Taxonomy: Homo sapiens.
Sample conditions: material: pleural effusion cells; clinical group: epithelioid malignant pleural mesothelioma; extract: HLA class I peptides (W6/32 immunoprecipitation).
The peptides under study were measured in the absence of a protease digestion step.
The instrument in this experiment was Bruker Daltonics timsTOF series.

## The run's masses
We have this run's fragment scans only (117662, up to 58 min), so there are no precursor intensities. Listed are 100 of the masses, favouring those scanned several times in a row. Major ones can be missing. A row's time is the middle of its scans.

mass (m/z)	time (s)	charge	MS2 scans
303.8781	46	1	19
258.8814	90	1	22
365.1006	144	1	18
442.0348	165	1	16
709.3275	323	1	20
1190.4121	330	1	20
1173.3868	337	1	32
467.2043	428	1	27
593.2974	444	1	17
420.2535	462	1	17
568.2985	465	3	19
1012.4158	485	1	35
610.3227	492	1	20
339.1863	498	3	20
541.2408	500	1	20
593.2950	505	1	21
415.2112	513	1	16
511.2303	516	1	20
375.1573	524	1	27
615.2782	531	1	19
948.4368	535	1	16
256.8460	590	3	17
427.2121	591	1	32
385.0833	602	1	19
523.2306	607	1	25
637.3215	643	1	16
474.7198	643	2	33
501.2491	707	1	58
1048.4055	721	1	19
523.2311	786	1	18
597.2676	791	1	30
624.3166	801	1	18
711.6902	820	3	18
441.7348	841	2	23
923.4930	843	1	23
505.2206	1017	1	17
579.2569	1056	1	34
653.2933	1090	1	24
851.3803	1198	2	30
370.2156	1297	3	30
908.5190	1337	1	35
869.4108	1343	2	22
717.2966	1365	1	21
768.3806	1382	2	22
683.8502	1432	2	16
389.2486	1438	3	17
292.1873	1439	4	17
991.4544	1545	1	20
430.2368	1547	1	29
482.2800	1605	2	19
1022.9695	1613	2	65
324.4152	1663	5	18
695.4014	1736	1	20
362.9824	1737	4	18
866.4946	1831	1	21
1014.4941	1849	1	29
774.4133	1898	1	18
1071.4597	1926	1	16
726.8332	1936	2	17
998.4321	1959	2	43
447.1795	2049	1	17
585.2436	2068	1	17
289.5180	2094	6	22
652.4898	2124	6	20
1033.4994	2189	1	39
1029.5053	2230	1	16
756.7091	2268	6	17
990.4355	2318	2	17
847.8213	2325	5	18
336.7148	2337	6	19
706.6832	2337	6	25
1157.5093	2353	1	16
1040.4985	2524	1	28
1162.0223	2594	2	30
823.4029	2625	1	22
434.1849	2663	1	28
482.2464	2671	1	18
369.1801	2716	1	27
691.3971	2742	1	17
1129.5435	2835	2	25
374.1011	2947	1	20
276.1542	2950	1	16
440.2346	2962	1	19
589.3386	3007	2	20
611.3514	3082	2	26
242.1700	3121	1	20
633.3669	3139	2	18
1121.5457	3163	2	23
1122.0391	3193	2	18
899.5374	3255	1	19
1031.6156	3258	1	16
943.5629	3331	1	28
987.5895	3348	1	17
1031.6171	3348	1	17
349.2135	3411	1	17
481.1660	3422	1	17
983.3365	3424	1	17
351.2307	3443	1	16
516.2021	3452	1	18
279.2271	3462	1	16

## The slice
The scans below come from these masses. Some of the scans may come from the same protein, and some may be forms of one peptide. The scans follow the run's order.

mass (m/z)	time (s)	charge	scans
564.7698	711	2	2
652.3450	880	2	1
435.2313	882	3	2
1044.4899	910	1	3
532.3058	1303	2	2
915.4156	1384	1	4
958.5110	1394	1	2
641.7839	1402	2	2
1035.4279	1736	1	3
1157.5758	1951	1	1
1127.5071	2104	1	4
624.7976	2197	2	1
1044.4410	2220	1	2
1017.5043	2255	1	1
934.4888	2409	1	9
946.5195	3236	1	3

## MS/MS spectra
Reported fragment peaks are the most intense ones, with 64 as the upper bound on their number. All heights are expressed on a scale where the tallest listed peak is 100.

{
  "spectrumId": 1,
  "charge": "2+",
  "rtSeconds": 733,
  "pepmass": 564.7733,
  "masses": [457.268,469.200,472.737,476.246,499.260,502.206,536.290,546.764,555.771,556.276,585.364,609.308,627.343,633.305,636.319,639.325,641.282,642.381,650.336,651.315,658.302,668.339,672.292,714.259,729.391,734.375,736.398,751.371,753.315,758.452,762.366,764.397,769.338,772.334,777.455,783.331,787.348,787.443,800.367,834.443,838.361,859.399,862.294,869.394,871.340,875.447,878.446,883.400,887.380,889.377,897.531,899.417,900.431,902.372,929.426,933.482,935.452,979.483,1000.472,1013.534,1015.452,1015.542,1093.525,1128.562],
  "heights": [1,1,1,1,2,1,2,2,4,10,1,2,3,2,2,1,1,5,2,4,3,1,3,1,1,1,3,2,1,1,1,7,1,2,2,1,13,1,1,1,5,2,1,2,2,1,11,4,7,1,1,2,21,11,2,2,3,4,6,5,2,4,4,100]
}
Fragment assignments: 502.21: y4, 658.30: y5, 787.35: y6, 900.43: y7, 627.34: b5, 764.40: b6, 878.45: b7, 979.48: b8, 641.28: y5-NH3, 769.34: y6-H2O, 883.40: y7-NH3, 736.40: a6, 555.77: precursor-H2O^2, 536.29: int. IERH
Matches:
1. DIIERHNTM, probability 0.99
Protein: Breast cancer anti-estrogen resistance protein 3 (BCAR3, O75815)

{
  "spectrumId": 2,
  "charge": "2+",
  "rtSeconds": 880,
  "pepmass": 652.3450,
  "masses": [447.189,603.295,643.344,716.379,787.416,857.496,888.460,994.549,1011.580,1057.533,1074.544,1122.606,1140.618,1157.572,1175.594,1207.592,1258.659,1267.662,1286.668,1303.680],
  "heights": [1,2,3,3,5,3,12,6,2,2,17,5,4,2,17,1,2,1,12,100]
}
Fragment assignments: 447.19: y3, 603.30: y4, 716.38: y5, 787.42: y6, 888.46: y7, 1074.54: y8, 1175.59: y9, 857.50: b7, 994.55: b8, 1122.61: b9, 1157.57: y9-H2O, 643.34: precursor-H2O^2, 1303.68: precursor
Matches:
1. KTWTALRHQY, probability 0.99
Protein: Breast cancer anti-estrogen resistance protein 3 (BCAR3, O75815)

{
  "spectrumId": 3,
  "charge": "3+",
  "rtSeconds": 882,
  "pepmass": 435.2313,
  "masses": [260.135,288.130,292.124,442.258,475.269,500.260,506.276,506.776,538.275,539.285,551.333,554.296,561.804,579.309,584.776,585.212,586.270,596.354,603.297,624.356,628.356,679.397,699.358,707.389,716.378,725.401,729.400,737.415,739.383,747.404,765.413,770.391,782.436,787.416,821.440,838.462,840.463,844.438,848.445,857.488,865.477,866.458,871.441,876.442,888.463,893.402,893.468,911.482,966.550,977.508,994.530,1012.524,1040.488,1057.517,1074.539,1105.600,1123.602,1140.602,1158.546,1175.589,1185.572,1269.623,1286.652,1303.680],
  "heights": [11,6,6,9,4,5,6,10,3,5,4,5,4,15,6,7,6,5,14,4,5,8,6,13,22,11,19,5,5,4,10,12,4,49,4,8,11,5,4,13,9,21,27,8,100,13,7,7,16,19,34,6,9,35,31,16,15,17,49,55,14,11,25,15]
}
Same neutral mass as scan 2, in a different charge state and at about the same time. Shared peaks include that scan's b7, y4, y5, y6, y7, y8 and y9.
Fragment assignments: 603.30: y4, 716.38: y5, 787.42: y6, 888.46: y7, 1074.54: y8, 1175.59: y9, 857.49: b7, 561.80: b9^2, 292.12: y2-H2O, 586.27: y4-NH3, 699.36: y5-NH3, 770.39: y6-NH3, 871.44: y7-NH3, 1057.52: y8-NH3, 1158.55: y9-NH3, 840.46: b7-NH3, 977.51: b8-NH3, 1303.68: precursor, 260.14: int. TW-CO, 288.13: int. TW
Matches:
1. KTWTALRHQY, probability 0.99
Protein: Breast cancer anti-estrogen resistance protein 3 (BCAR3, O75815)

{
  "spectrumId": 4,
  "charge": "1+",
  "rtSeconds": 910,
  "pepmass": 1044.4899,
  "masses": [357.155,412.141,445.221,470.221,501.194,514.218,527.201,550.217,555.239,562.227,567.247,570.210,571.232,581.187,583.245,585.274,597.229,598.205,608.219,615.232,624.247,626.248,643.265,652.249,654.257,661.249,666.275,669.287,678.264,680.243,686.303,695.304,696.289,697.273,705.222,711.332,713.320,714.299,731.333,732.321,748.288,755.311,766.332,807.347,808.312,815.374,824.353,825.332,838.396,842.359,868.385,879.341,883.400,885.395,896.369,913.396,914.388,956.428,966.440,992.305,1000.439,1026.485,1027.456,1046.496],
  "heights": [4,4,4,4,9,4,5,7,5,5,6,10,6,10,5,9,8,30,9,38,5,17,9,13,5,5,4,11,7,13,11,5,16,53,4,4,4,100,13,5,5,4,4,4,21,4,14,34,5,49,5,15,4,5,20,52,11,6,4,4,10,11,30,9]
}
Fragment assignments: 501.19: b5, 615.23: b6, 714.30: b7, 842.36: b8, 913.40: b9, 956.43: y9-NH3, 597.23: b6-H2O, 598.21: b6-NH3, 696.29: b7-H2O, 697.27: b7-NH3, 824.35: b8-H2O, 825.33: b8-NH3, 896.37: b9-NH3, 686.30: a7, 885.40: a9, 1026.49: precursor-H2O, 1027.46: precursor-NH3, 914.39: b9 isotope
Matches:
1. AEENGNVQAL, probability 0.99
Protein: E3 ISG15--protein ligase HERC5 (HERC5, Q9UII4)

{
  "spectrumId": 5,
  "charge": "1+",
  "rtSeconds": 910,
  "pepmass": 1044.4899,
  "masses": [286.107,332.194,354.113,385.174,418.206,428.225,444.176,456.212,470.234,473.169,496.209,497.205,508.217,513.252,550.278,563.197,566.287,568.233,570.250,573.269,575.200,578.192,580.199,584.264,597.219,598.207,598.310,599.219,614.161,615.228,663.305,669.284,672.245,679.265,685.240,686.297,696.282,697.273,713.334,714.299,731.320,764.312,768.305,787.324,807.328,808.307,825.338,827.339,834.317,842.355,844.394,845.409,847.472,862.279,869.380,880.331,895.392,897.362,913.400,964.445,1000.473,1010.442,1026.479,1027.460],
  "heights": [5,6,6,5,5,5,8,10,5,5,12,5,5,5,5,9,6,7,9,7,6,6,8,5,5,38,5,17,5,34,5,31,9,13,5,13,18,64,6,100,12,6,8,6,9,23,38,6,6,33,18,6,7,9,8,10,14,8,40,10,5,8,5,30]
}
Same precursor as scan 4 and at about the same time. Shared peaks include that scan's b6, b7, b8 and b9.
Fragment assignments: 844.39: y8, 444.18: b4, 615.23: b6, 714.30: b7, 842.36: b8, 913.40: b9, 597.22: b6-H2O, 598.21: b6-NH3, 696.28: b7-H2O, 697.27: b7-NH3, 825.34: b8-NH3, 895.39: b9-H2O, 686.30: a7, 1026.48: precursor-H2O, 1027.46: precursor-NH3, 286.11: int. NGN, 385.17: int. NGNV, 599.22: b6-NH3 isotope, 845.41: y8 isotope
Matches:
1. AEENGNVQAL, probability 0.99
Protein: E3 ISG15--protein ligase HERC5 (HERC5, Q9UII4)

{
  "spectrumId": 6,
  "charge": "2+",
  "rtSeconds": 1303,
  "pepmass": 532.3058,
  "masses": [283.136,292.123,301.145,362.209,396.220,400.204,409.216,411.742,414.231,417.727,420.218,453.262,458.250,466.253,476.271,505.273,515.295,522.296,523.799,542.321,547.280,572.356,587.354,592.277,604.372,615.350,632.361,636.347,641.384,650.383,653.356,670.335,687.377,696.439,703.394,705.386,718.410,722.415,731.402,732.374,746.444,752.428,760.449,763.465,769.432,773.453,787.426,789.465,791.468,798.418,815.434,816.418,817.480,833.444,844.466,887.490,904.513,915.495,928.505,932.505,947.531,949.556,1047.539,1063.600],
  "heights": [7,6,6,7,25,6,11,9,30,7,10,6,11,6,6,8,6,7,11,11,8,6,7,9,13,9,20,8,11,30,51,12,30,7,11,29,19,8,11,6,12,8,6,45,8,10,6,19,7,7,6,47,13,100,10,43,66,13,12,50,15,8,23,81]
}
Fragment assignments: 522.30: y4, 650.38: y5, 763.47: y6, 301.15: b3, 414.23: b4, 542.32: b5, 705.39: b6, 833.44: b7, 932.51: b8, 746.44: y6-NH3, 283.14: b3-H2O, 396.22: b4-H2O, 687.38: b6-H2O, 815.43: b7-H2O, 816.42: b7-NH3, 915.50: b8-NH3, 458.25: b8-NH3^2, 904.51: a8, 523.80: precursor-NH3^2, 1063.60: precursor, 292.12: int. YQ, 420.22: int. KYQ
Matches:
1. DGKLKYQVL, probability 0.99
Protein: Prostaglandin G/H synthase 1 (PTGS1, P23219)

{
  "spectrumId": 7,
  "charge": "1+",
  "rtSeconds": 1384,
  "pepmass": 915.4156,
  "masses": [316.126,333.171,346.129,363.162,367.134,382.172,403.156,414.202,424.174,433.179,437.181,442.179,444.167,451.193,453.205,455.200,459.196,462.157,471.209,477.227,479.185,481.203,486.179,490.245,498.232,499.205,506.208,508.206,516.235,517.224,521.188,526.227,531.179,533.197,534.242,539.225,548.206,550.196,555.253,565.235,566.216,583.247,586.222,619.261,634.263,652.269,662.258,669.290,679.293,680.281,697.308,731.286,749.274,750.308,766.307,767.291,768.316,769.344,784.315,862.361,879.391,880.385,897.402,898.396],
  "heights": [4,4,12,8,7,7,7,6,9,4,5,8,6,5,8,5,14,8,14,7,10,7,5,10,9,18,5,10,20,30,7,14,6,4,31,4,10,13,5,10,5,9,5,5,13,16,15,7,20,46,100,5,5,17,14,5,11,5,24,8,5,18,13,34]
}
Fragment assignments: 333.17: y3, 477.23: y5, 534.24: y6, 382.17: b3, 526.23: b5, 583.25: b6, 697.31: b7, 784.32: b8, 516.24: y6-H2O, 517.22: y6-NH3, 508.21: b5-H2O, 565.24: b6-H2O, 679.29: b7-H2O, 680.28: b7-NH3, 766.31: b8-H2O, 767.29: b8-NH3, 498.23: a5, 555.25: a6, 669.29: a7, 897.40: precursor-H2O, 898.40: precursor-NH3, 316.13: int. GSGN, 346.13: int. SGNS
Matches:
1. FAYGSGNSL, probability 0.99
Protein: Transcription factor Gibbin (AHDC1, Q5TGY3)

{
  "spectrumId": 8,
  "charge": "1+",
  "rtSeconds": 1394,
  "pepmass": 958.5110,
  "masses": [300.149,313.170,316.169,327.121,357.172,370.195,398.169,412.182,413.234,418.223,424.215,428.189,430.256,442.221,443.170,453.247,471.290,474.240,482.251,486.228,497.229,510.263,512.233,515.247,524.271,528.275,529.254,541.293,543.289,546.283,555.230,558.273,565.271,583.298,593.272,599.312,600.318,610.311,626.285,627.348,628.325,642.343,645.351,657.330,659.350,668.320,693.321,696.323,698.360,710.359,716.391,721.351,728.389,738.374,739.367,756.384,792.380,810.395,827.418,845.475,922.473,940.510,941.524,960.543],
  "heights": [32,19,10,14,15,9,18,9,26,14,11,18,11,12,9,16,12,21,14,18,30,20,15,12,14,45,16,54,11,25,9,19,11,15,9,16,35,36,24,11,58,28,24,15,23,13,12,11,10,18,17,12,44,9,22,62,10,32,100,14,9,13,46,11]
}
Fragment assignments: 418.22: y4, 546.28: y5, 300.15: b3, 413.23: b4, 541.29: b5, 628.33: b6, 756.38: b7, 827.42: b8, 528.28: y5-H2O, 529.25: y5-NH3, 642.34: y6-NH3, 524.27: b5-NH3, 610.31: b6-H2O, 738.37: b7-H2O, 739.37: b7-NH3, 810.40: b8-NH3, 728.39: a7, 940.51: precursor-H2O, 442.22: int. EALQ
Matches:
1. VEALQSQAL, probability 0.99
Protein: Septin-8 (SEPTIN8, Q92599)

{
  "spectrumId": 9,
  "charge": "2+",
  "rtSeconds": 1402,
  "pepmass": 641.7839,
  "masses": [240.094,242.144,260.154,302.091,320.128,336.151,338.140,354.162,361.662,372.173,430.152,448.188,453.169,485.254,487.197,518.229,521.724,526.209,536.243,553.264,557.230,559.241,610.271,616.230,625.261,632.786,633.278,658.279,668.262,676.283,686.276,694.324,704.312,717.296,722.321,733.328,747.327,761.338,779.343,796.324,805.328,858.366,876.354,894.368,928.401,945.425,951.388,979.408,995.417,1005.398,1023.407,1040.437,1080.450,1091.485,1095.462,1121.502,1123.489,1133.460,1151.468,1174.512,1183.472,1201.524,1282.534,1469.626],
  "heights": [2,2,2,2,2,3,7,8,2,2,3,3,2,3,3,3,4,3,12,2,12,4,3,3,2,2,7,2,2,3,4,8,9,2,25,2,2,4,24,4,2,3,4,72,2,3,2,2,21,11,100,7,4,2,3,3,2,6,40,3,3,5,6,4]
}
Fragment assignments: 747.33: y6, 945.43: y8, 338.14: b3, 536.24: b5, 722.32: b6, 361.66: b6^2, 779.34: b7, 894.37: b8, 1023.41: b9, 1151.47: b10, 242.14: y2-H2O, 372.17: y3-NH3, 487.20: y4-NH3, 928.40: y8-NH3, 518.23: b5-H2O, 704.31: b6-H2O, 761.34: b7-H2O, 876.35: b8-H2O, 1005.40: b9-H2O, 1133.46: b10-H2O, 694.32: a6, 995.42: a9, 302.09: int. GDE, 430.15: int. GDEQ, 557.23: int. PTWGD, 686.28: int. PTWGDE
Matches:
1. AEHPTWGDEQL, probability 0.99
Protein: Prostaglandin G/H synthase 1 (PTGS1, P23219)

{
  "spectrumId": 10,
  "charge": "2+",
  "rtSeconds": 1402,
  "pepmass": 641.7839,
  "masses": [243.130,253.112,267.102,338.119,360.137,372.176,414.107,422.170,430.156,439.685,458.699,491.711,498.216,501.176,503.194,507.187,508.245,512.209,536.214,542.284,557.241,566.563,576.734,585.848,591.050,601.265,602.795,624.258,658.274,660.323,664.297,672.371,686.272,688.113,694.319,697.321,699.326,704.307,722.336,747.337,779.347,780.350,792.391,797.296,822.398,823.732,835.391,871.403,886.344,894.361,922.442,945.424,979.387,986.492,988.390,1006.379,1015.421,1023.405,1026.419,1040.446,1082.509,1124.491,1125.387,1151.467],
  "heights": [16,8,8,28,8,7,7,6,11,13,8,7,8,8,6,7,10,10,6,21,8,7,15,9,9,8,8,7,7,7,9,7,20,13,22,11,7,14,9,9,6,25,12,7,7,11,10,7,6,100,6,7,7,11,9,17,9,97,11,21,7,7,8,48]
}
The same precursor as scan 9 and at about the same time. Recurring here: scan 9's b6, b7, b8, b9, b10, y6 and y8.
Fragment assignments: 747.34: y6, 945.42: y8, 1082.51: y9, 722.34: b6, 779.35: b7, 894.36: b8, 1023.41: b9, 512.21: b9^2, 1151.47: b10, 243.13: y2-NH3, 372.18: y3-NH3, 704.31: b6-H2O, 503.19: b9-H2O^2, 694.32: a6, 430.16: int. GDEQ, 686.27: int. PTWGDE
Matches:
1. AEHPTWGDEQL, probability 0.99
Protein: Prostaglandin G/H synthase 1 (PTGS1, P23219)

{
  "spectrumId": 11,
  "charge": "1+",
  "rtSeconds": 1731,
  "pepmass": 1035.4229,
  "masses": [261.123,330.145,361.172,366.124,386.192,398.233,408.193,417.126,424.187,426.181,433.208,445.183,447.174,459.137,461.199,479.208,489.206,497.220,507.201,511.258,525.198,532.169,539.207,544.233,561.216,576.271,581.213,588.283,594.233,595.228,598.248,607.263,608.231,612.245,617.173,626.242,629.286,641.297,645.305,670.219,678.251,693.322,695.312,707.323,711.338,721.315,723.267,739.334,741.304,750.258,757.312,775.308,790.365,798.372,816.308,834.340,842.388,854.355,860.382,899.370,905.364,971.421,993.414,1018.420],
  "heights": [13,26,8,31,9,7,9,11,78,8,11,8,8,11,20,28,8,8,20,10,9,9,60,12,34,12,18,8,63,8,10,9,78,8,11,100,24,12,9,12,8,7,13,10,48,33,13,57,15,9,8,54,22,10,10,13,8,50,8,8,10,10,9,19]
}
Fragment assignments: 497.22: y4, 612.25: y5, 775.31: y6, 261.12: b2, 424.19: b3, 539.21: b4, 626.24: b5, 739.33: b6, 854.36: b7, 479.21: y4-H2O, 594.23: y5-H2O, 608.23: b5-H2O, 721.32: b6-H2O, 790.37: b7-CH4SO, 598.25: a5, 711.34: a6, 971.42: precursor-CH4SO, 366.12: int. YDS, 595.23: y5-H2O isotope
Matches:
1. M[Oxidation]IYDSLDY, probability 0.99
Protein: Small ribosomal subunit protein eS24 (RPS24, P62847)

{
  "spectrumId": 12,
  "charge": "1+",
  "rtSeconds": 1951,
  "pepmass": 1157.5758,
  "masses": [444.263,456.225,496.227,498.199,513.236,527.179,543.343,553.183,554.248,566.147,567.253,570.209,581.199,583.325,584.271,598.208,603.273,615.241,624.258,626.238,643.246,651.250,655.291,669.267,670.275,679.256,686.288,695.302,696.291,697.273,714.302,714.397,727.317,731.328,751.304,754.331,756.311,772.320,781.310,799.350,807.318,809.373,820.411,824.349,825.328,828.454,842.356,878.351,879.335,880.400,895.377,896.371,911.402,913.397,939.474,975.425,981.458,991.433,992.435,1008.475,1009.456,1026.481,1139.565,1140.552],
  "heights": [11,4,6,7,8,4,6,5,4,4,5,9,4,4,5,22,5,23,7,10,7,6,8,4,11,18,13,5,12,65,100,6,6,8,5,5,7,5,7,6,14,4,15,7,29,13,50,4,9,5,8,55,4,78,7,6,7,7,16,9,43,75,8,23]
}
Against scan 4, this peptide measures about 113.09 Da heavier. Recurring here: that scan's b6, b7, b8 and b9.
Fragment assignments: 543.34: y5, 828.45: y8, 615.24: b6, 714.30: b7, 842.36: b8, 913.40: b9, 1026.48: b10, 939.47: y9-H2O, 598.21: b6-NH3, 696.29: b7-H2O, 697.27: b7-NH3, 824.35: b8-H2O, 825.33: b8-NH3, 895.38: b9-H2O, 896.37: b9-NH3, 1008.48: b10-H2O, 1009.46: b10-NH3, 1139.57: precursor-H2O, 1140.55: precursor-NH3
Matches:
1. AEENGNVQALL, probability 0.99
Protein: E3 ISG15--protein ligase HERC5 (HERC5, Q9UII4)

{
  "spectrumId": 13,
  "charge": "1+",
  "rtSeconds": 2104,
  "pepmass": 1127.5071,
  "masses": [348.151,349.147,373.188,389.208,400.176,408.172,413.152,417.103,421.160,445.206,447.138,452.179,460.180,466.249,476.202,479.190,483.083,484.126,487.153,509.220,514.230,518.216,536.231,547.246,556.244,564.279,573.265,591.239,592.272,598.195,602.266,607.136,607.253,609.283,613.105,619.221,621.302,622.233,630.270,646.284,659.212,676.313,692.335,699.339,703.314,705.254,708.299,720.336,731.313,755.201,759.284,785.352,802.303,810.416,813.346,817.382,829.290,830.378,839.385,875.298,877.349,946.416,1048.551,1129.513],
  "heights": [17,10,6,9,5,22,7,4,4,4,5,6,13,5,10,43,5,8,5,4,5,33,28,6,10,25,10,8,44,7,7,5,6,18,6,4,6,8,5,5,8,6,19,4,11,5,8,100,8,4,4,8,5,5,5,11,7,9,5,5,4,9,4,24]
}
Fragment assignments: 408.17: y3, 536.23: y4, 348.15: b3, 479.19: b4, 592.27: b5, 720.34: b6, 817.38: b7, 946.42: b8, 518.22: y4-H2O, 564.28: a5, 692.34: a6, 373.19: int. MIQ, 445.21: int. AEMI
Matches:
1. FAEMIQPEY, probability 0.99
Protein: E3 ISG15--protein ligase HERC5 (HERC5, Q9UII4)

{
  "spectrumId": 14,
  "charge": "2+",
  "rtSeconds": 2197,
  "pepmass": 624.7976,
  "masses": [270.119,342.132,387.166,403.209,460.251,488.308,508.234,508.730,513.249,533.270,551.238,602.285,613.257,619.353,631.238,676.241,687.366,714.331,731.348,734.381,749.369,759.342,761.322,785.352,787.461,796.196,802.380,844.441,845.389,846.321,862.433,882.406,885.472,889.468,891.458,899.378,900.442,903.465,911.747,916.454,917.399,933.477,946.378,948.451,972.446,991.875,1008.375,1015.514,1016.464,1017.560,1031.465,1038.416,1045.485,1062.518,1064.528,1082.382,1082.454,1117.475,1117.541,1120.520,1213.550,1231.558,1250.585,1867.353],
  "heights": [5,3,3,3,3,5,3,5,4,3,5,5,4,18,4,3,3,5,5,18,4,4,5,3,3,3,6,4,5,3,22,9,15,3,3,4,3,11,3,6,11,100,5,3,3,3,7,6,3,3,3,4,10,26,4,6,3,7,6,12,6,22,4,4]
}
Fragment assignments: 488.31: y4, 619.35: y5, 734.38: y6, 862.43: y7, 933.48: y8, 1062.52: y9, 387.17: b3, 917.40: b7, 1016.46: b8, 508.73: b8^2, 1117.54: b9, 844.44: y7-H2O, 845.39: y7-NH3, 916.45: y8-NH3, 1045.49: y9-NH3, 899.38: b7-H2O
Matches:
1. WEAQDMRVTL, probability 0.99
Protein: T-cell leukemia translocation-altered gene protein (TCTA, P57738)

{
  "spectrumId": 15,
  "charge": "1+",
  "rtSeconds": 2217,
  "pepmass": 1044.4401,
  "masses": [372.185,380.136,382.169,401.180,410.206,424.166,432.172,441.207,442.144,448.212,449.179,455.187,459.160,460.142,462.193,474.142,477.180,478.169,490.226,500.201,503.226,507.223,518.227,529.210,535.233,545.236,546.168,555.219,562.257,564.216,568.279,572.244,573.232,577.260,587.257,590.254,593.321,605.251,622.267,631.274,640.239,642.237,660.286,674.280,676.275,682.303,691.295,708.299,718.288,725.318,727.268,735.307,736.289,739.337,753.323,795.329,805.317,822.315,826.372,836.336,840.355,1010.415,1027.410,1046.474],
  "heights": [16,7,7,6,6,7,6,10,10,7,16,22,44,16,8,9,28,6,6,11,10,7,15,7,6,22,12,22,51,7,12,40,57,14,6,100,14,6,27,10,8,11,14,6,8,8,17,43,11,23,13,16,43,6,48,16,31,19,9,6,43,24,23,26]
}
Fragment assignments: 455.19: y3, 568.28: y4, 682.30: y5, 739.34: y6, 826.37: y7, 477.18: b5, 590.25: b6, 753.32: b7, 840.36: b8, 459.16: b5-H2O, 460.14: b5-NH3, 572.24: b6-H2O, 573.23: b6-NH3, 735.31: b7-H2O, 736.29: b7-NH3, 449.18: a5, 562.26: a6, 725.32: a7, 1027.41: precursor-NH3, 372.19: int. SGNI, 448.21: int. GNIY
Matches:
1. SMSGNIYSW, probability 0.99
Protein: E3 ISG15--protein ligase HERC5 (HERC5, Q9UII4)

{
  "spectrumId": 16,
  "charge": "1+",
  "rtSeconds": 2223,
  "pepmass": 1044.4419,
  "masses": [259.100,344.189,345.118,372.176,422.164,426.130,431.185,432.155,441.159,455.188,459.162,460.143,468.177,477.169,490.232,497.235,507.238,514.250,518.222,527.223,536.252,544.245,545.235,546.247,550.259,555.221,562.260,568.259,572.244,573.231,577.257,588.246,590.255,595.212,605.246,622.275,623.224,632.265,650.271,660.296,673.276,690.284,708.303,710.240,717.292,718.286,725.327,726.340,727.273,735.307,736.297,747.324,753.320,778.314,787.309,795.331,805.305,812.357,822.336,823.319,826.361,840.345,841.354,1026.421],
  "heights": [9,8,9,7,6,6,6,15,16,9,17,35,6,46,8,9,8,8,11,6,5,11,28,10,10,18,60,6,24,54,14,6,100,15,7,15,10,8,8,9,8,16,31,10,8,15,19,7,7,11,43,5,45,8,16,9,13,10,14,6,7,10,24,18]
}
Same precursor as scan 15 and at about the same time. Recurring here: that scan's b5, b6, b7, b8, y3 and y7.
Fragment assignments: 455.19: y3, 568.26: y4, 826.36: y7, 477.17: b5, 590.26: b6, 753.32: b7, 840.35: b8, 550.26: y4-H2O, 345.12: b4-H2O, 459.16: b5-H2O, 460.14: b5-NH3, 572.24: b6-H2O, 573.23: b6-NH3, 735.31: b7-H2O, 736.30: b7-NH3, 822.34: b8-H2O, 823.32: b8-NH3, 562.26: a6, 725.33: a7, 812.36: a8, 1026.42: precursor-H2O, 259.10: int. SGN, 726.34: a7 isotope
Matches:
1. SMSGNIYSW, probability 0.99
Protein: E3 ISG15--protein ligase HERC5 (HERC5, Q9UII4)

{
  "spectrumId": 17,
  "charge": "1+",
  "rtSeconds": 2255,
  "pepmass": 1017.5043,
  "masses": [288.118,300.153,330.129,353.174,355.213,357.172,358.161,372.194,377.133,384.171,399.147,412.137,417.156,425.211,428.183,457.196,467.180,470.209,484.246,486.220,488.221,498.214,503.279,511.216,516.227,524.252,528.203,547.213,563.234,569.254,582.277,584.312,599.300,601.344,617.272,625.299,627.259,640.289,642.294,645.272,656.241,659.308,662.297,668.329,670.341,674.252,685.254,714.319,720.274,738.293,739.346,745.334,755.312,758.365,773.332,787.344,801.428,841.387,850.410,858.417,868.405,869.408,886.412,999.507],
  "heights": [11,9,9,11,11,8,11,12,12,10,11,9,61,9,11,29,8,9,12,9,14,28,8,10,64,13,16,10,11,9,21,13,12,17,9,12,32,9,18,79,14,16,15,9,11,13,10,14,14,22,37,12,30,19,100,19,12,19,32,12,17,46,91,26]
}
Fragment assignments: 601.34: y5, 801.43: y7, 288.12: b3, 417.16: b4, 516.23: b5, 645.27: b6, 773.33: b7, 886.41: b8, 584.31: y5-NH3, 399.15: b4-H2O, 498.21: b5-H2O, 627.26: b6-H2O, 755.31: b7-H2O, 868.41: b8-H2O, 617.27: a6, 745.33: a7, 858.42: a8, 999.51: precursor-H2O, 300.15: int. AEV, 330.13: int. EAE, 357.17: int. VEQ, 358.16: int. EVE, 486.22: int. EVEQ
Matches:
1. SEAEVEQLL, probability 0.99
Protein: Legumain (LGMN, Q99538)

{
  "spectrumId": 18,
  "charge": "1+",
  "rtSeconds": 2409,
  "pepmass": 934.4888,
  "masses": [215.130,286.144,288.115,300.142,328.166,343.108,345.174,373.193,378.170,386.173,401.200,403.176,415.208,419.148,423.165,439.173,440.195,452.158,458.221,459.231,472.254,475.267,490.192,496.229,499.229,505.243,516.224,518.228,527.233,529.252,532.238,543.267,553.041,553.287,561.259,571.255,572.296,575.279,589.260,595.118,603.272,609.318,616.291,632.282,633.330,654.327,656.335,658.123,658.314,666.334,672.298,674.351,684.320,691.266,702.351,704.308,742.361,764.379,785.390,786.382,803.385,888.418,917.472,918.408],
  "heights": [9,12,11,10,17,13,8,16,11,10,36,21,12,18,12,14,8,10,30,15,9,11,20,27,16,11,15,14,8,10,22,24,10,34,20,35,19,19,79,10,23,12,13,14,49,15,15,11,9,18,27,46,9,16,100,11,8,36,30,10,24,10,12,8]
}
Fragment assignments: 475.27: y4, 633.33: y6, 764.38: y7, 589.26: b6, 702.35: b7, 803.39: b8, 571.26: b6-H2O, 684.32: b7-H2O, 785.39: b8-H2O, 561.26: a6, 674.35: a7, 917.47: precursor-NH3, 288.12: int. TGE, 401.20: int. TGEI, 419.15: int. MTGE, 786.38: b8-H2O isotope
Matches:
1. VAMTGEITL, probability 0.99
Protein: Lon protease homolog 2, peroxisomal (LONP2, Q86WA8)

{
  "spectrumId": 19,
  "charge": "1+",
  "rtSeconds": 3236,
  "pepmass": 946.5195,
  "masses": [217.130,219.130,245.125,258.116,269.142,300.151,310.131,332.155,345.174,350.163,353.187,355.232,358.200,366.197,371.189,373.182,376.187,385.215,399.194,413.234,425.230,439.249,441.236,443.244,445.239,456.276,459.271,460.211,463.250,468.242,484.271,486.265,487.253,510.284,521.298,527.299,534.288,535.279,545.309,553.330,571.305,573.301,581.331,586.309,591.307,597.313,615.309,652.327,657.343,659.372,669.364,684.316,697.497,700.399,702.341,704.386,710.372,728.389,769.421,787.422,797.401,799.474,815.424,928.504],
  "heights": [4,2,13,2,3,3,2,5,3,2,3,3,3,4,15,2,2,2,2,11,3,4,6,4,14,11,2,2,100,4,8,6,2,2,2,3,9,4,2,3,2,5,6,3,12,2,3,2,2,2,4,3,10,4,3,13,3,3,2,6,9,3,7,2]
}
Fragment assignments: 219.13: y2, 366.20: y3, 463.25: y4, 534.29: y5, 591.31: y6, 704.39: y7, 413.23: b4, 484.27: b5, 581.33: b6, 728.39: b7, 815.42: b8, 445.24: y4-H2O, 573.30: y6-H2O, 710.37: b7-H2O, 797.40: b8-H2O, 456.28: a5, 553.33: a6, 700.40: a7, 787.42: a8, 928.50: precursor-H2O, 217.13: int. PF-CO, 245.13: int. PF, 300.15: int. EIG, 332.16: int. PFS, 371.19: int. EIGA, 373.18: int. GAPF
Matches:
1. IEIGAPFSL, probability 0.99
Protein: Prostaglandin G/H synthase 1 (PTGS1, P23219)

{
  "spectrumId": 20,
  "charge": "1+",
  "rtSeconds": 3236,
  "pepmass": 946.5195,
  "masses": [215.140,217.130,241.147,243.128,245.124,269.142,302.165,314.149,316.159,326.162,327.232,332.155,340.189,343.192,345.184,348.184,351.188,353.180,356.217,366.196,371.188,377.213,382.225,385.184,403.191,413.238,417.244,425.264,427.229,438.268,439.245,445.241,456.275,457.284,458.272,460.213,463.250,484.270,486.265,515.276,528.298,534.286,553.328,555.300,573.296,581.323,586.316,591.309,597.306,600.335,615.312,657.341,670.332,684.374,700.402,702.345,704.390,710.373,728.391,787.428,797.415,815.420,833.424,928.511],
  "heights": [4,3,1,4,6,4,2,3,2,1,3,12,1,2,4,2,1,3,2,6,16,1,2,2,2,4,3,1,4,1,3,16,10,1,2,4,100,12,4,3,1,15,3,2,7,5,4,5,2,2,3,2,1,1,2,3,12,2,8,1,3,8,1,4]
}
The same precursor as scan 19 and at about the same time. The peaks in common include that scan's b6, b7, b8, y3, y4, y5, y6 and y7.
Fragment assignments: 366.20: y3, 463.25: y4, 534.29: y5, 591.31: y6, 704.39: y7, 833.42: y8, 243.13: b2, 356.22: b3, 413.24: b4, 484.27: b5, 581.32: b6, 728.39: b7, 815.42: b8, 348.18: y3-H2O, 445.24: y4-H2O, 573.30: y6-H2O, 710.37: b7-H2O, 797.42: b8-H2O, 215.14: a2, 456.28: a5, 553.33: a6, 700.40: a7, 787.43: a8, 928.51: precursor-H2O, 217.13: int. PF-CO, 245.12: int. PF, 314.15: int. PFS-H2O, 316.16: int. APF, 332.16: int. PFS, 371.19: int. EIGA, 403.19: int. APFS, 457.28: a5 isotope
Matches:
1. IEIGAPFSL, probability 0.99
Protein: Prostaglandin G/H synthase 1 (PTGS1, P23219)

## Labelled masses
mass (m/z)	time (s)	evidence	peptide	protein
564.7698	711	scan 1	DIIERHNTM	BCAR3
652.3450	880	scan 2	KTWTALRHQY	BCAR3
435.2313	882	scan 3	KTWTALRHQY	BCAR3
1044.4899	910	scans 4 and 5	AEENGNVQAL	HERC5
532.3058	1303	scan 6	DGKLKYQVL	PTGS1
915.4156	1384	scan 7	FAYGSGNSL	AHDC1
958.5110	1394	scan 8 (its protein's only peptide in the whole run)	VEALQSQAL	SEPTIN8 (rests on one peptide)
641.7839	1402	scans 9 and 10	AEHPTWGDEQL	PTGS1
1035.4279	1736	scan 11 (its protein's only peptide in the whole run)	M[Oxidation]IYDSLDY	RPS24 (rests on one peptide)
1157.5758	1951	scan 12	AEENGNVQALL	HERC5
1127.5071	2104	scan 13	FAEMIQPEY	HERC5
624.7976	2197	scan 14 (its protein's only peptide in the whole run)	WEAQDMRVTL	TCTA (rests on one peptide)
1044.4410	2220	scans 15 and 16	SMSGNIYSW	HERC5
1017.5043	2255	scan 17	SEAEVEQLL	LGMN
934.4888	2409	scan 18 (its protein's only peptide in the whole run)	VAMTGEITL	LONP2 (rests on one peptide)
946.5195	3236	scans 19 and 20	IEIGAPFSL	PTGS1

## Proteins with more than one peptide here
- Scans 1, 2 and 3: 2 peptides of Breast cancer anti-estrogen resistance protein 3 (BCAR3, O75815). These scans cover residues 597-605 and 664-673 of its 825 residues.
- Scans 4, 5, 12, 13, 15 and 16: 4 peptides of E3 ISG15--protein ligase HERC5 (HERC5, Q9UII4). These scans cover residues 207-215, 561-571 and 734-742 of its 1024 residues.
- Scans 6, 9, 10, 19 and 20: 3 peptides of Prostaglandin G/H synthase 1 (PTGS1, P23219). These scans cover residues 248-256, 317-327 and 522-530 of its 599 residues.